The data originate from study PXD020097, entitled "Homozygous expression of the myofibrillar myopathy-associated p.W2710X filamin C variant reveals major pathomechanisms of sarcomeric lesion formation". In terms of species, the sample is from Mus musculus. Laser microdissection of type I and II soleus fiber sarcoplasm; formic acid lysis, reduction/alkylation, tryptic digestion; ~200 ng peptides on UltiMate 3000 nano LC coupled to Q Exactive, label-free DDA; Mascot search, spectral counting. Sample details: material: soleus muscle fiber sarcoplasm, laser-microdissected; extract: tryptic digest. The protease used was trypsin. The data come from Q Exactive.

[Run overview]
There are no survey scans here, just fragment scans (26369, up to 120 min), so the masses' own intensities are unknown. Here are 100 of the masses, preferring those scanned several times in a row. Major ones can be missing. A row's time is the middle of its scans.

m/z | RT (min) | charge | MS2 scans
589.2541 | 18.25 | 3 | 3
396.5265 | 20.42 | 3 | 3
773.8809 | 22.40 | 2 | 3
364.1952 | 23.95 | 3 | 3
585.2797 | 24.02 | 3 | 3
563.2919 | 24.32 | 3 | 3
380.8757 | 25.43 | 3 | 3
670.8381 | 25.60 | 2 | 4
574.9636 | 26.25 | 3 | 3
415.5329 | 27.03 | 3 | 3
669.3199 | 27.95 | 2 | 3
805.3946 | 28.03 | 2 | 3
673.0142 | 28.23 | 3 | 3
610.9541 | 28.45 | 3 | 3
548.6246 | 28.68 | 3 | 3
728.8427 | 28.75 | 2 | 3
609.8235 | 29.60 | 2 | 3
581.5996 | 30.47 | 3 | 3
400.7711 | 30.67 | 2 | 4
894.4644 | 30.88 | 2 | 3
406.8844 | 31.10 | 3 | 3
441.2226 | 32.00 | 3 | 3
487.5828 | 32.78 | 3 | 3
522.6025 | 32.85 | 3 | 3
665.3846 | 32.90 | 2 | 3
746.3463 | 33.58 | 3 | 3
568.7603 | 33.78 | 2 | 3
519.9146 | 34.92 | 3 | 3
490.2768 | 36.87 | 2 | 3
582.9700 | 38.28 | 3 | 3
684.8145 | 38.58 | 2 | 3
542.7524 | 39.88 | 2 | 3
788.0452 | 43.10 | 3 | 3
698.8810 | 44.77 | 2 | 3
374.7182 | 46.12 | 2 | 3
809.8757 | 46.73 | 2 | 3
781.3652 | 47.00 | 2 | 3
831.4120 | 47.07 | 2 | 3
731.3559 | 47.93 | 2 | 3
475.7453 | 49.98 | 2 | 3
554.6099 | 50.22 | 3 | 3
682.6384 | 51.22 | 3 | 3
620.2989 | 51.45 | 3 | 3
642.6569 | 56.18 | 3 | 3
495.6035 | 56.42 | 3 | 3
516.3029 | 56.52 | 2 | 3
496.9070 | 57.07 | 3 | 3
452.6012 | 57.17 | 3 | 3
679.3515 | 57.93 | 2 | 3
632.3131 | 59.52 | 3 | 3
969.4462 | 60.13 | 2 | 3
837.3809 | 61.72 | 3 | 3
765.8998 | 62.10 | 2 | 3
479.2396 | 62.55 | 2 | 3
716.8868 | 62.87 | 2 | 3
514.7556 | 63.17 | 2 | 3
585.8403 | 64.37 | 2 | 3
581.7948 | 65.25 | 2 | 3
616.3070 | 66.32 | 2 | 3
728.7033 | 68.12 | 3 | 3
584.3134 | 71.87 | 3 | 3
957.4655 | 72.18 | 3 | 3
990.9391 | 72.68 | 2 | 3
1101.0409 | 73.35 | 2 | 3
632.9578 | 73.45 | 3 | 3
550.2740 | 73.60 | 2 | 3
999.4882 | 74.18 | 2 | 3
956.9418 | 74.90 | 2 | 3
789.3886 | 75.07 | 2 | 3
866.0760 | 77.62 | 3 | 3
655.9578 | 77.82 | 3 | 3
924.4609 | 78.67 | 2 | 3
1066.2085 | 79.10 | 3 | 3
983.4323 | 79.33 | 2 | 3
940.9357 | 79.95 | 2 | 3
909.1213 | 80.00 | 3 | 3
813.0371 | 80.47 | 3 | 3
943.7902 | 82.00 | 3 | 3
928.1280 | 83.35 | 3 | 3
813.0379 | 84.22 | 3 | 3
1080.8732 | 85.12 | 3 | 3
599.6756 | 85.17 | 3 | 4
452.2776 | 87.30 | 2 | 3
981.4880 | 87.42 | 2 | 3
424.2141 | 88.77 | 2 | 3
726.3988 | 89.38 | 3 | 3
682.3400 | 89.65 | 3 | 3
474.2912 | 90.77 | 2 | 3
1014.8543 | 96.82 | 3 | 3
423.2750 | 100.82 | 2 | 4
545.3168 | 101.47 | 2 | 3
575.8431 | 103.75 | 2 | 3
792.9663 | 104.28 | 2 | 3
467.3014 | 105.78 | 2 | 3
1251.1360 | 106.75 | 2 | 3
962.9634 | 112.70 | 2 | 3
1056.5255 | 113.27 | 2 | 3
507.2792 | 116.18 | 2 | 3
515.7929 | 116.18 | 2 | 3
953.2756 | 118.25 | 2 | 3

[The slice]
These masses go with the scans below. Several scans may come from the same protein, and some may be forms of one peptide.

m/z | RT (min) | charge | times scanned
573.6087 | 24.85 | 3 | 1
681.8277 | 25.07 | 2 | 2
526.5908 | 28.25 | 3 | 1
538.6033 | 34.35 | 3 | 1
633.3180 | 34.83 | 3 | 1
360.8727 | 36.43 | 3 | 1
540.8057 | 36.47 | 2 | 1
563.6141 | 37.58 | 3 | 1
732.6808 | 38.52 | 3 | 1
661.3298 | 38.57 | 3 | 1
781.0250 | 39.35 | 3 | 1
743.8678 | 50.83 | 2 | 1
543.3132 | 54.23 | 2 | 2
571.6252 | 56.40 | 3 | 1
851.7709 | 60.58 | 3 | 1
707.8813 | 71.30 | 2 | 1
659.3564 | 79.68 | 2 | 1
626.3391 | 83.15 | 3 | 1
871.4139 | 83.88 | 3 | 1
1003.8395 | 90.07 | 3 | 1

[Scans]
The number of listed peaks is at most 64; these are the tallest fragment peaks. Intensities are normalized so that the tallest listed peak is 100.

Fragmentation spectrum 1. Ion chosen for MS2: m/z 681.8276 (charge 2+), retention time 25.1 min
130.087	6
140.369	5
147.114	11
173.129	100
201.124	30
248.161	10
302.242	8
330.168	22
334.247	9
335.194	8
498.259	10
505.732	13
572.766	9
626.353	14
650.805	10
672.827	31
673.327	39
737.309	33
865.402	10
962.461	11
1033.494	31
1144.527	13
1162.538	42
Sequences that fit: {"SLEAQADKYSTK and a sodium ion in place of a proton (+21.982 Da), position not fixed by the fragments": "highly likely"}
Protein: Tropomyosin beta chain (Tpm2, P58774)
Peak assignments:
* 130.087 = y1-NH3
* 147.114 = y1
* 173.129 = a2
* 201.124 = b2
* 248.161 = y2
* 330.168 = b3
* 335.194 = y3
* 498.259 = y4
* 505.732 = b9-H2O^2+
* 572.766 = y10-H2O^2+
* 626.353 = y5
* 672.827 = precursor-H2O^2+
* 673.327 = precursor-H2O^2+ 13C
* 737.309 = b7
* 865.402 = b8
* 962.461 = y8
* 1033.494 = y9
* 1144.527 = y10-H2O
* 1162.538 = y10

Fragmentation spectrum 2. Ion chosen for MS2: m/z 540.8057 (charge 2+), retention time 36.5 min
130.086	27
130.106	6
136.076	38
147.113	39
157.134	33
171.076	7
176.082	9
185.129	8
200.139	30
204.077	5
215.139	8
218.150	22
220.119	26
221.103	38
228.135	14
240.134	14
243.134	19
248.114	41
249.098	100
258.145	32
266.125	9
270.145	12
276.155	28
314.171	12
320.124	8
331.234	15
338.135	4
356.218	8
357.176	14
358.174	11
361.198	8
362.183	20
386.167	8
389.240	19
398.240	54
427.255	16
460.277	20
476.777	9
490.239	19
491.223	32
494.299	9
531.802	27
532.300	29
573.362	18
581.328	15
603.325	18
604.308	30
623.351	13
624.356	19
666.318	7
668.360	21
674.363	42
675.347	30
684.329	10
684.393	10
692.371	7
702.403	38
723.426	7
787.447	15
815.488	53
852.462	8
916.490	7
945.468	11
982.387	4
Sequences that fit: {"QHIELALEK": "almost certain"}
Protein: MICOS complex subunit Mic60 (Immt, Q8CAQ8)
Peak assignments:
* 130.086 = y1-NH3
* 147.113 = y1
* 157.134 = int. LA-CO
* 185.129 = int. LA
* 215.139 = int. IE-CO
* 243.134 = int. IE
* 248.114 = b2-H2O
* 249.098 = b2-NH3
* 258.145 = y2-H2O
* 266.125 = b2
* 276.155 = y2
* 314.171 = int. ELA
* 356.218 = int. IEL
* 361.198 = b3-H2O
* 362.183 = b3-NH3
* 389.240 = y3
* 427.255 = int. IELA
* 460.277 = y4
* 476.777 = y8^2+
* 490.239 = b4-H2O
* 491.223 = b4-NH3
* 531.802 = precursor-H2O^2+
* 532.300 = precursor-H2O^2+ 13C
* 573.362 = y5
* 603.325 = b5-H2O
* 604.308 = b5-NH3
* 674.363 = b6-H2O
* 675.347 = b6-NH3
* 684.393 = y6-H2O
* 692.371 = b6
* 702.403 = y6
* 787.447 = b7-H2O
* 815.488 = y7
* 916.490 = b8-H2O

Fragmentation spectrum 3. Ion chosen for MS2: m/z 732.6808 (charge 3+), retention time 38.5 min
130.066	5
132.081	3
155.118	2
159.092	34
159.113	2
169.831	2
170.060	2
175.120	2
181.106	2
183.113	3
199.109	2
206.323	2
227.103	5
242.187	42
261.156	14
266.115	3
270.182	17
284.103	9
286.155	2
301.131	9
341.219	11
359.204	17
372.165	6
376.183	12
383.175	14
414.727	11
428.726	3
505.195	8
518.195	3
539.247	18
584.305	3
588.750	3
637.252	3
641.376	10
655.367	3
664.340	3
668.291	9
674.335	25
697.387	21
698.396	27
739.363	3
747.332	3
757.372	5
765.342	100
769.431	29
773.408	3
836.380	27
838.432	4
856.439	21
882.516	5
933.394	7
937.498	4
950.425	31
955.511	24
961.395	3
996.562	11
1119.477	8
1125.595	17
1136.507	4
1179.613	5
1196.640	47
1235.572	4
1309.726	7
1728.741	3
Sequences that fit: not identified

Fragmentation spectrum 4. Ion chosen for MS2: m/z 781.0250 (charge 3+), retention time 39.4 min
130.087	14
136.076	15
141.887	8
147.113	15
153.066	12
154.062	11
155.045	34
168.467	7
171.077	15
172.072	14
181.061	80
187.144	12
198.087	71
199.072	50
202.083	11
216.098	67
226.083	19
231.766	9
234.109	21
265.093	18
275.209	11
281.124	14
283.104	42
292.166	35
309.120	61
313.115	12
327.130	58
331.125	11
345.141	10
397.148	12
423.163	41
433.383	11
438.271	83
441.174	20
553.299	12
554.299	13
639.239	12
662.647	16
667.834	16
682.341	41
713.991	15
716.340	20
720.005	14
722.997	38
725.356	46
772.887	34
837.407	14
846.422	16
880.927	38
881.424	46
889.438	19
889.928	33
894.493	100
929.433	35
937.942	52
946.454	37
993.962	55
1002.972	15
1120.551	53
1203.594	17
Sequences that fit: unassigned

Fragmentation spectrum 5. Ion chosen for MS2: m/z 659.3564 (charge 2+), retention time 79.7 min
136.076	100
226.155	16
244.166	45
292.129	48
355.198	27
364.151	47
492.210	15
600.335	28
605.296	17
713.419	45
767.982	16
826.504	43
Sequences that fit: {"[+27.9949]-TAYQLLVQEPK": "highly likely"}
Protein: a variant or close relative of Obscurin (Obscn, A2AAJ9)
Peak assignments:
* 136.076 = imm(Y)
* 226.155 = y2-H2O
* 244.166 = y2
* 292.129 = int. YQ
* 355.198 = y3-H2O
* 364.151 = b3
* 492.210 = b4
* 600.335 = y5
* 605.296 = b5
* 713.419 = y6
* 826.504 = y7

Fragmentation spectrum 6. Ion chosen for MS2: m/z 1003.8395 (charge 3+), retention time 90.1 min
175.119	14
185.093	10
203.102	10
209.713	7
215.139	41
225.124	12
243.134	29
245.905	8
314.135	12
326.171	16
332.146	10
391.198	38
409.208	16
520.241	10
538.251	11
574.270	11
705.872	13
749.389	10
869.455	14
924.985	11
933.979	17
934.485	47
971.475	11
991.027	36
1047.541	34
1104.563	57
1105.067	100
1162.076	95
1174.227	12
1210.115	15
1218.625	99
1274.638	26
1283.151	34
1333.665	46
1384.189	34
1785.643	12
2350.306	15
Sequences that fit: {"ELTTEIDNNIEQISSYK[+27.9949]SEITELRR": "less likely"}
Protein: Keratin, type I cytoskeletal 10 (KRT10, P13645, Homo sapiens) (or a close relative), a common contaminant, if the peptide is right
Peak assignments:
* 175.119 = y1
* 185.093 = int. TT-H2O
* 203.102 = int. TT
* 215.139 = a2
* 225.124 = b2-H2O
* 243.134 = b2
* 314.135 = int. TTE-H2O
* 326.171 = b3-H2O
* 332.146 = int. TTE
* 574.270 = b5
* 869.455 = y14^2+
* 924.985 = y15-H2O^2+
* 933.979 = y15^2+
* 1047.541 = y17^2+
* 1104.563 = y18^2+
* 1105.067 = y18^2+ 13C
* 1162.076 = y19^2+
* 1210.115 = y20-NH3^2+
* 1218.625 = y20^2+
* 1274.638 = y21-NH3^2+
* 1283.151 = y21^2+
* 1333.665 = y22^2+
* 1384.189 = y23^2+

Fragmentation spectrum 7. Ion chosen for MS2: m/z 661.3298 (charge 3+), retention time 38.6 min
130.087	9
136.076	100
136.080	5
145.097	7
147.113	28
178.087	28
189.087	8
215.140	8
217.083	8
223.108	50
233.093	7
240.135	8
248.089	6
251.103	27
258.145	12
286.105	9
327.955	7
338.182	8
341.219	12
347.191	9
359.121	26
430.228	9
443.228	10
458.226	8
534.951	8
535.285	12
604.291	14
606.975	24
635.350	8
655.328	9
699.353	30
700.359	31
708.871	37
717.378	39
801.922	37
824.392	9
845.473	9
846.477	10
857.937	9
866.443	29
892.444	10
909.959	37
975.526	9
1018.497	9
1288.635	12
Sequences that fit: {"YSESVKDAQEKLEQAEK": "almost certain"}
Protein: Tropomyosin beta chain (Tpm2, P58774)
Peak assignments:
* 130.087 = y1-NH3
* 136.076 = imm(Y)
* 147.113 = y1
* 189.087 = int. SE-CO
* 217.083 = int. SE
* 223.108 = a2
* 233.093 = b2-H2O
* 251.103 = b2
* 258.145 = y2-H2O
* 347.191 = y3
* 430.228 = int. SVKD
* 443.228 = int. KDAQ
* 458.226 = y4-NH3
* 534.951 = y14^3+
* 535.285 = y14^3+ 13C
* 604.291 = y5
* 606.975 = y16^3+
* 655.328 = precursor-H2O^3+
* 700.359 = y6-NH3
* 708.871 = y12^2+
* 717.378 = y6
* 801.922 = y14^2+
* 845.473 = y7
* 846.477 = y7 13C
* 857.937 = y15-NH3^2+
* 866.443 = y15^2+
* 909.959 = y16^2+
* 1288.635 = y11

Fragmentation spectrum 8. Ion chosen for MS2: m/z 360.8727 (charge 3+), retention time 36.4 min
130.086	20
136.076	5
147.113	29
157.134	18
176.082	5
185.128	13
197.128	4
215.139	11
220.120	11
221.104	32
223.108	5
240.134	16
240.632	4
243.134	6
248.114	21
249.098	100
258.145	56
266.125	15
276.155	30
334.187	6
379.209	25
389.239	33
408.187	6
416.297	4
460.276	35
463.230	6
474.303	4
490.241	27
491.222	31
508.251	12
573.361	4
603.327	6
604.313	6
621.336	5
The same neutral mass as scan 2, at another charge and at about the same time. Recurring here: that scan's b2, y1, y2, y3, y4 and y5.
Sequences that fit: {"QHIELALEK": "almost certain"}
Protein: MICOS complex subunit Mic60 (Immt, Q8CAQ8)
Peak assignments:
* 130.086 = y1-NH3
* 147.113 = y1
* 157.134 = int. LA-CO
* 185.128 = int. LA
* 215.139 = int. IE-CO
* 243.134 = int. IE
* 248.114 = b2-H2O
* 249.098 = b2-NH3
* 258.145 = y2-H2O
* 266.125 = b2
* 276.155 = y2
* 379.209 = b3
* 389.239 = y3
* 460.276 = y4
* 490.241 = b4-H2O
* 491.222 = b4-NH3
* 508.251 = b4
* 573.361 = y5
* 603.327 = b5-H2O
* 604.313 = b5-NH3
* 621.336 = b5

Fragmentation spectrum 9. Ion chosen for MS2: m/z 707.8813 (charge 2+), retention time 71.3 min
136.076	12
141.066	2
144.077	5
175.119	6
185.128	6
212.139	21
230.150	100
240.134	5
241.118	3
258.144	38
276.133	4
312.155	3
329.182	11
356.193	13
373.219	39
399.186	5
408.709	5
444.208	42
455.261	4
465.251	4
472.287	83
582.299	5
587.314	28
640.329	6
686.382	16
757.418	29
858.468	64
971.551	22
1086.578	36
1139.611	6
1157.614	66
Sequences that fit: {"[+57.0215]-SLADLTAVDVPTR": "more likely than not"}
Protein: NADH dehydrogenase [ubiquinone] iron-sulfur protein 3, mitochondrial (Ndufs3, Q9DCT2), if the peptide is right
Peak assignments:
* 175.119 = y1
* 185.128 = int. LA
* 230.150 = a2
* 240.134 = b2-H2O
* 258.144 = b2
* 312.155 = int. DVP
* 329.182 = b3
* 356.193 = y3-NH3
* 373.219 = y3
* 444.208 = b4
* 455.261 = y4-NH3
* 472.287 = y4
* 587.314 = y5
* 640.329 = b6-H2O
* 686.382 = y6
* 757.418 = y7
* 858.468 = y8
* 971.551 = y9
* 1086.578 = y10
* 1157.614 = y11

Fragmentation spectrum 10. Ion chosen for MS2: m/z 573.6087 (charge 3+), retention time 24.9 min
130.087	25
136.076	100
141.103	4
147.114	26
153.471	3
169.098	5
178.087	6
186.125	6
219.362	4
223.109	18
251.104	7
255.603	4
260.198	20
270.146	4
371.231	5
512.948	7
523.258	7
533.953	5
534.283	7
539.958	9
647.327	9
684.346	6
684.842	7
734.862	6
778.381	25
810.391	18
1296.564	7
Sequences that fit: {"YSTKEDK[+57.0215]YEEEIK": "less likely", "YSTK[+57.0215]EDKYEEEIK": "less likely", "YSTKE[+57.0215]DKYEEEIK": "less likely", "YSTKED[+57.0215]KYEEEIK": "less likely"}
Localization is not certain.
Protein: Tropomyosin beta chain (Tpm2, P58774), if the peptide is right
Peak assignments (best match):
* 130.087 = y1-NH3
* 136.076 = imm(Y)
* 147.114 = y1
* 223.109 = a2
* 251.104 = b2
* 260.198 = y2
* 371.231 = y3-H2O
* 647.327 = y5
* 684.346 = y10^2+
* 684.842 = y10^2+ 13C
* 734.862 = y11^2+
* 778.381 = y12^2+
* 810.391 = y6

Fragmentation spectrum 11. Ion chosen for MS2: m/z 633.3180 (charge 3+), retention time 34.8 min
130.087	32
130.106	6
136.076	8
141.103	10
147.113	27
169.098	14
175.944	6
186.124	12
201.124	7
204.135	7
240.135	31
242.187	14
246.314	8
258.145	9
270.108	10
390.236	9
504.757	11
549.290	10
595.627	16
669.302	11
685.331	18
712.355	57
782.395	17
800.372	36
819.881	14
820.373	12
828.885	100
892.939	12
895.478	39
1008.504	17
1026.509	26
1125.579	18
Sequences that fit: {"LKGTEDEVEK[+57.0215]YSESVK": "about even", "LKGTEDEVE[+57.0215]KYSESVK": "less likely"}
Localization is not certain.
Protein: Tropomyosin beta chain (Tpm2, P58774), if the peptide is right
Peak assignments (best match):
* 130.087 = y1-NH3
* 136.076 = imm(Y)
* 141.103 = b3-H2O^2+
* 147.113 = y1
* 186.124 = int. KG
* 242.187 = b2
* 504.757 = y8-H2O^2+
* 549.290 = y5
* 595.627 = y15^3+
* 685.331 = y11^2+
* 712.355 = y6
* 800.372 = y13^2+
* 819.881 = y14-H2O^2+
* 820.373 = y14-NH3^2+
* 828.885 = y14^2+
* 892.939 = y15^2+
* 1008.504 = y8-H2O
* 1026.509 = y8
* 1125.579 = y9

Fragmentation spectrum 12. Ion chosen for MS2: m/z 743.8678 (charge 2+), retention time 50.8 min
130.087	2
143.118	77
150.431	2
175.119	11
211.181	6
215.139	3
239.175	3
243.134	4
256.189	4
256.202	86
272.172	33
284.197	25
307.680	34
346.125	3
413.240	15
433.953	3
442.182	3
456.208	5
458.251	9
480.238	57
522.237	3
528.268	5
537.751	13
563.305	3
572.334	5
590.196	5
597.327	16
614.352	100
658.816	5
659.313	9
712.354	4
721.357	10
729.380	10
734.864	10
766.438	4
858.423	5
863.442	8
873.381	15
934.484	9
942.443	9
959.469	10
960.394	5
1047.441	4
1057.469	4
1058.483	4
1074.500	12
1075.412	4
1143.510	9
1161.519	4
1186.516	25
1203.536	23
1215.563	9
Sequences that fit: {"[+57.0215]-LIEDTEDWRPR": "highly likely"}
Protein: PDZ and LIM domain protein 5 (Pdlim5, Q8CI51)
Peak assignments:
* 143.118 = a1
* 175.119 = y1
* 215.139 = int. IE-CO
* 243.134 = int. IE
* 256.202 = a2
* 272.172 = y2
* 284.197 = b2
* 346.125 = int. EDT
* 413.240 = b3
* 480.238 = y7^2+
* 528.268 = b4
* 537.751 = y8^2+
* 597.327 = y4-NH3
* 614.352 = y4
* 658.816 = y10^2+
* 712.354 = y5-NH3
* 729.380 = y5
* 734.864 = precursor-H2O^2+
* 858.423 = y6
* 873.381 = b7
* 942.443 = y7-NH3
* 959.469 = y7
* 1057.469 = y8-NH3
* 1074.500 = y8
* 1186.516 = y9-NH3
* 1203.536 = y9
* 1215.563 = b9

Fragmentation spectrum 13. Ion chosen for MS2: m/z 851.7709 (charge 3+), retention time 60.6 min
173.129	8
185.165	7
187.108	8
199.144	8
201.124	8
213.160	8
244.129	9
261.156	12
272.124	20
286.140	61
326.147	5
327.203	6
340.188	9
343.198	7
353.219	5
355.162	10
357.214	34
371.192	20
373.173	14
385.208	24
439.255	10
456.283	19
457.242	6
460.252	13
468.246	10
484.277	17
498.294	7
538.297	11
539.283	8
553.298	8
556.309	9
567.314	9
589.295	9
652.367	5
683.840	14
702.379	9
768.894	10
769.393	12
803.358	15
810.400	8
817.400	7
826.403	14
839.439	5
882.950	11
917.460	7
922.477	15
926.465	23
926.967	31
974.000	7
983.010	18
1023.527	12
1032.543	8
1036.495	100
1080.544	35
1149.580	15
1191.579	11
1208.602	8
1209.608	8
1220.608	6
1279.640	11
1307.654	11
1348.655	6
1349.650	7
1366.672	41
Sequences that fit: {"IGDVVLSIDGISAQGM[+57.0215]THLEAQNK": "less likely", "IGDVVLSID[+57.0215]GISAQGMTHLEAQNK": "less likely"}
Localization is not certain.
Protein: PDZ and LIM domain protein 5 (Pdlim5, Q8CI51), if the peptide is right
Peak assignments (best match):
* 244.129 = y2-NH3
* 261.156 = y2
* 272.124 = int. GDV
* 286.140 = b3
* 357.214 = a4
* 371.192 = int. GDVV
* 373.173 = int. SIDG
* 385.208 = b4
* 456.283 = a5
* 460.252 = y4
* 484.277 = b5
* 589.295 = y5
* 702.379 = y6
* 839.439 = y7
* 917.460 = b18-H2O^2+
* 922.477 = y8-H2O
* 926.465 = b18^2+
* 926.967 = b18^2+ 13C
* 974.000 = b19-H2O^2+
* 983.010 = b19^2+
* 1220.608 = y23^2+

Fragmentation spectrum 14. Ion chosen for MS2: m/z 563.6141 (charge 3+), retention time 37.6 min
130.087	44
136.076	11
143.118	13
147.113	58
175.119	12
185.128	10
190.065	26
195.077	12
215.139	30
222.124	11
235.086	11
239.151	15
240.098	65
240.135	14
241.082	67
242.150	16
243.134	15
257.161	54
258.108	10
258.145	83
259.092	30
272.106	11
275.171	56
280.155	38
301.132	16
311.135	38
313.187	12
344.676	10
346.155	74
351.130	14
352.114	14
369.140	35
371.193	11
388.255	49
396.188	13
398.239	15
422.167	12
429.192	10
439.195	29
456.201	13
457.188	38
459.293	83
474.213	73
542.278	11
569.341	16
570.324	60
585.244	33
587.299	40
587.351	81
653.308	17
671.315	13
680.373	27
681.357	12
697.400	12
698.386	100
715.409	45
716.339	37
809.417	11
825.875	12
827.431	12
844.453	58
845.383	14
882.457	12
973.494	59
Sequences that fit: {"[+57.0215]-C[+57.0215]KQLEEEQQALQK": "more likely than not", "C[+57.0215]K[+57.0215]QLEEEQQALQK": "less likely"}
Localization is not certain.
Protein: Tropomyosin beta chain (Tpm2, P58774), if the peptide is right
Peak assignments (best match):
* 130.087 = y1-NH3
* 147.113 = y1
* 185.128 = int. AL
* 190.065 = a1
* 215.139 = int. LE-CO
* 240.098 = int. EQ-H2O
* 241.082 = int. EE-H2O
* 242.150 = int. QL
* 243.134 = int. LE
* 257.161 = y2-H2O
* 258.108 = int. EQ
* 258.145 = y2-NH3
* 259.092 = int. EE
* 275.171 = y2
* 313.187 = int. QAL
* 346.155 = b2
* 371.193 = int. QLE
* 388.255 = y3
* 456.201 = b3-H2O
* 457.188 = b3-NH3
* 459.293 = y4
* 474.213 = b3
* 570.324 = y5-NH3
* 587.299 = b4
* 587.351 = y5
* 698.386 = y6-NH3
* 715.409 = y6
* 716.339 = b5
* 827.431 = y7-NH3
* 844.453 = y7
* 845.383 = b6
* 973.494 = y8

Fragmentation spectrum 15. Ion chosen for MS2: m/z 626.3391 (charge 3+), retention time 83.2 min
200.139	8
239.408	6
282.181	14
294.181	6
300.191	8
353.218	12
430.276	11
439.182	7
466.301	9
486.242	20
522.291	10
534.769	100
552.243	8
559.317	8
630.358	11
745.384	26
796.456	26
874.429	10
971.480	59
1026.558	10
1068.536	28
Sequences that fit: {"LSVLALPDPPEDAEVVGR": "highly likely"}
Protein: Obscurin (Obscn, A2AAJ9)
Peak assignments:
* 282.181 = b3-H2O
* 300.191 = b3
* 430.276 = y4
* 439.182 = int. DPPE
* 466.301 = b5-H2O
* 486.242 = y9^2+
* 534.769 = y10^2+
* 559.317 = y5
* 630.358 = y6
* 745.384 = y7
* 874.429 = y8
* 971.480 = y9
* 1068.536 = y10

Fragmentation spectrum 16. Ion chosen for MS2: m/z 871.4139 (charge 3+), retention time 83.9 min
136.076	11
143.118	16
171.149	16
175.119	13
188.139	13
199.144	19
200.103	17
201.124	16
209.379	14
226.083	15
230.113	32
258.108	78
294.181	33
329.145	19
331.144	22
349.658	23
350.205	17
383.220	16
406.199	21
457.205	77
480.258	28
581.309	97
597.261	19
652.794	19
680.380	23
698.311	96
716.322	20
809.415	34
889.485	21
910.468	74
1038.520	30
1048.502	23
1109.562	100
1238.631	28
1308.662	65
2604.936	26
Sequences that fit: {"[+57.0215]-AEAGASATLSC[+57.0215]EVAQAQTEVTWFK": "more likely than not"}
Protein: Obscurin (Obscn, A2AAJ9), if the peptide is right
Peak assignments:
* 200.103 = int. AQ
* 201.124 = int. LS
* 230.113 = a2
* 258.108 = b2
* 294.181 = y2
* 329.145 = b3
* 457.205 = b5
* 480.258 = y3
* 581.309 = y4
* 597.261 = b7-H2O
* 680.380 = y5
* 698.311 = b8-H2O
* 716.322 = b8
* 809.415 = y6
* 910.468 = y7
* 1038.520 = y8
* 1109.562 = y9
* 1308.662 = y11

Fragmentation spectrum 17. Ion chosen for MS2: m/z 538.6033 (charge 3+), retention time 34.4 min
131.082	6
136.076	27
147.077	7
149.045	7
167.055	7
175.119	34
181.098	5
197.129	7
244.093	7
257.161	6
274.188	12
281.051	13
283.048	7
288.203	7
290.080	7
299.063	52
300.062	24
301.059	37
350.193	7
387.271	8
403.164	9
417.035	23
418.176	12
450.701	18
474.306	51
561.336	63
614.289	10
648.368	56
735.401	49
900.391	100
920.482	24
Sequences that fit: {"YKC[+57.0215]EIGGASSSSIVR": "almost certain"}
Protein: Obscurin (Obscn, A2AAJ9)
Peak assignments:
* 136.076 = imm(Y)
* 175.119 = y1
* 257.161 = y2-NH3
* 274.188 = y2
* 290.080 = int. C[+57.0215]E
* 387.271 = y3
* 403.164 = int. C[+57.0215]EI
* 418.176 = int. KC[+57.0215]E
* 474.306 = y4
* 561.336 = y5
* 648.368 = y6
* 735.401 = y7
* 920.482 = y10

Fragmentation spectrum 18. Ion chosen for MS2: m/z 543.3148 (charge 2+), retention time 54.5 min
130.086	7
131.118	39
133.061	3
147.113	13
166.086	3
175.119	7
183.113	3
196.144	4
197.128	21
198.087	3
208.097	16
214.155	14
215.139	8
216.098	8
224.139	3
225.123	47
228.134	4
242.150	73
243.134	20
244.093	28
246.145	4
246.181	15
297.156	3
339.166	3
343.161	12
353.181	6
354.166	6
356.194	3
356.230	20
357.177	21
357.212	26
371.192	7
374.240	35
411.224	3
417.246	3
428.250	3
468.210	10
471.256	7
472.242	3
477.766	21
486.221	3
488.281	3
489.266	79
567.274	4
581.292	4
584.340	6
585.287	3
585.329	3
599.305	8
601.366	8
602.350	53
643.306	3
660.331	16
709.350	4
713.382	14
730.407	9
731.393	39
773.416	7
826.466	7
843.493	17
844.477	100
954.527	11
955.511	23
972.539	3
Sequences that fit: {"IQLELS[+27.9949]QVK": "highly likely"}
Protein: Myosin-7B (Myh7b, A2AQP0)
Peak assignments:
* 130.086 = y1-NH3
* 147.113 = y1
* 214.155 = a2
* 215.139 = int. LE-CO
* 216.098 = int. S[+27.9949]Q-CO
* 224.139 = b2-H2O
* 225.123 = b2-NH3
* 228.134 = int. QV
* 242.150 = b2
* 243.134 = int. LE
* 244.093 = int. S[+27.9949]Q
* 246.181 = y2
* 339.166 = int. LS[+27.9949]Q-H2O
* 343.161 = int. S[+27.9949]QV
* 353.181 = int. QLE-H2O
* 356.230 = y3-H2O
* 357.177 = int. LS[+27.9949]Q
* 357.212 = y3-NH3
* 371.192 = int. QLE
* 374.240 = y3
* 471.256 = y4-H2O
* 472.242 = y4-NH3
* 477.766 = y8-H2O^2+
* 486.221 = int. ELS[+27.9949]Q
* 489.266 = y4
* 584.340 = y5-H2O
* 585.329 = y5-NH3
* 602.350 = y5
* 713.382 = y6-H2O
* 731.393 = y6
* 826.466 = y7-H2O
* 844.477 = y7
* 954.527 = y8-H2O
* 955.511 = y8-NH3
* 972.539 = y8

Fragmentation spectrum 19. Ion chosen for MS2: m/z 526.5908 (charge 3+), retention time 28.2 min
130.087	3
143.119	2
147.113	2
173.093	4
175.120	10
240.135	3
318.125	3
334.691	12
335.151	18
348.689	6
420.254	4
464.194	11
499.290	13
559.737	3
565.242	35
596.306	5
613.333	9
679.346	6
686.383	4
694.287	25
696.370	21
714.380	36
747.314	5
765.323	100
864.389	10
Sequences that fit: {"KAGLENTVAETEC[+57.0215]R": "almost certain"}
Peak assignments:
* 175.120 = y1
* 240.135 = b3-NH3
* 318.125 = y2-NH3
* 335.151 = y2
* 348.689 = b7-H2O^2+
* 464.194 = y3
* 499.290 = b5
* 565.242 = y4
* 596.306 = b6-NH3
* 613.333 = b6
* 686.383 = a7
* 694.287 = y5
* 696.370 = b7-H2O
* 714.380 = b7
* 747.314 = y6-H2O
* 765.323 = y6
* 864.389 = y7

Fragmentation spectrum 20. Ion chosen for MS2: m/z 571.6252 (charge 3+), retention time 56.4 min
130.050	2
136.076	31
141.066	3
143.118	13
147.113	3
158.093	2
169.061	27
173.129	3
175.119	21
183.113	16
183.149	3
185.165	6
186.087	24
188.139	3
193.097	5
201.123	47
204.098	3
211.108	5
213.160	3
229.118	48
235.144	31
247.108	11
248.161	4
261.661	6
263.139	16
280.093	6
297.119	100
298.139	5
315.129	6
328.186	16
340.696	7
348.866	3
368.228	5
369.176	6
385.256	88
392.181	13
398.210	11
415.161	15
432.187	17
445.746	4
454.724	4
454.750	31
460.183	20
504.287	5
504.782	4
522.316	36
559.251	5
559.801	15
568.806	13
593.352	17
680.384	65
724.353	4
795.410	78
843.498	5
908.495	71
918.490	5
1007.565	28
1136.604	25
Sequences that fit: {"EGQYVEVLDSAHPLR": "almost certain"}
Protein: Obscurin (Obscn, A2AAJ9)
Peak assignments:
* 136.076 = imm(Y)
* 158.093 = y1-NH3
* 169.061 = b2-H2O
* 175.119 = y1
* 185.165 = int. VL-CO
* 186.087 = int. GQ
* 201.123 = int. VE-CO
* 211.108 = int. VE-H2O
* 213.160 = int. VL
* 229.118 = int. VE
* 235.144 = int. YV-CO
* 261.661 = y4^2+
* 263.139 = int. YV
* 297.119 = b3-H2O
* 315.129 = b3
* 328.186 = int. VEV
* 340.696 = y6^2+
* 368.228 = y3-NH3
* 385.256 = y3
* 392.181 = int. YVE
* 398.210 = y7^2+
* 445.746 = y8-H2O^2+
* 454.750 = y8^2+
* 460.183 = b4-H2O
* 504.287 = y9^2+
* 522.316 = y4
* 559.251 = b5-H2O
* 559.801 = y10-H2O^2+
* 568.806 = y10^2+
* 593.352 = y5
* 680.384 = y6
* 795.410 = y7
* 908.495 = y8
* 1007.565 = y9
* 1136.604 = y10

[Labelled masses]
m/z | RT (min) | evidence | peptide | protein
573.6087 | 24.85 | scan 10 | YSTKEDK[+57.0215]YEEEIK (only a guess) | Tpm2, if the peptide is right
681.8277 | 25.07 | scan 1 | SLEAQADKYSTK and a sodium ion in place of a proton (+21.982 Da), position not fixed by the fragments | Tpm2
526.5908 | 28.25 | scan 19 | KAGLENTVAETEC[+57.0215]R | -
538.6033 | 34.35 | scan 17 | YKC[+57.0215]EIGGASSSSIVR | Obscn
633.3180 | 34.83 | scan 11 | LKGTEDEVEK[+57.0215]YSESVK (only a guess) | Tpm2, if the peptide is right
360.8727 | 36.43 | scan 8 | QHIELALEK | Immt
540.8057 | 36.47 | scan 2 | QHIELALEK | Immt
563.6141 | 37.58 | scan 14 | [+57.0215]-C[+57.0215]KQLEEEQQALQK (uncertain) | Tpm2, if the peptide is right
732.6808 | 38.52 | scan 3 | unknown | -
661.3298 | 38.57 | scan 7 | YSESVKDAQEKLEQAEK | Tpm2
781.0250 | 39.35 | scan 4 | unknown | -
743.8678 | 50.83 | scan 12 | [+57.0215]-LIEDTEDWRPR | Pdlim5
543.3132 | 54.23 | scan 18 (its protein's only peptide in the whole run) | IQLELS[+27.9949]QVK | Myh7b (rests on one peptide)
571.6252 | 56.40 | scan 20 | EGQYVEVLDSAHPLR | Obscn
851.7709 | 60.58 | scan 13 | IGDVVLSIDGISAQGM[+57.0215]THLEAQNK (only a guess) | Pdlim5, if the peptide is right
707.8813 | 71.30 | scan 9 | [+57.0215]-SLADLTAVDVPTR (uncertain) | Ndufs3, if the peptide is right
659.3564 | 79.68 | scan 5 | [+27.9949]-TAYQLLVQEPK | a variant or close relative of Obscn
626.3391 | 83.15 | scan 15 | LSVLALPDPPEDAEVVGR | Obscn
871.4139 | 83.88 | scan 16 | [+57.0215]-AEAGASATLSC[+57.0215]EVAQAQTEVTWFK (uncertain) | Obscn, if the peptide is right
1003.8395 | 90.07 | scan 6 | ELTTEIDNNIEQISSYK[+27.9949]SEITELRR (only a guess) | KRT10 of Homo sapiens (or a close relative), a contaminant, if the peptide is right

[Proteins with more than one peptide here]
- Scans 1 and 7: 2 peptides of Tropomyosin beta chain (Tpm2, P58774). These scans cover residues 60-76 and 206-217 of its 284 residues. Scans 10, 11 and 14 may belong here too.
- Scans 5, 15, 17 and 20: 4 peptides of Obscurin (Obscn, A2AAJ9) or of its close relatives. Scan 16 may belong here too.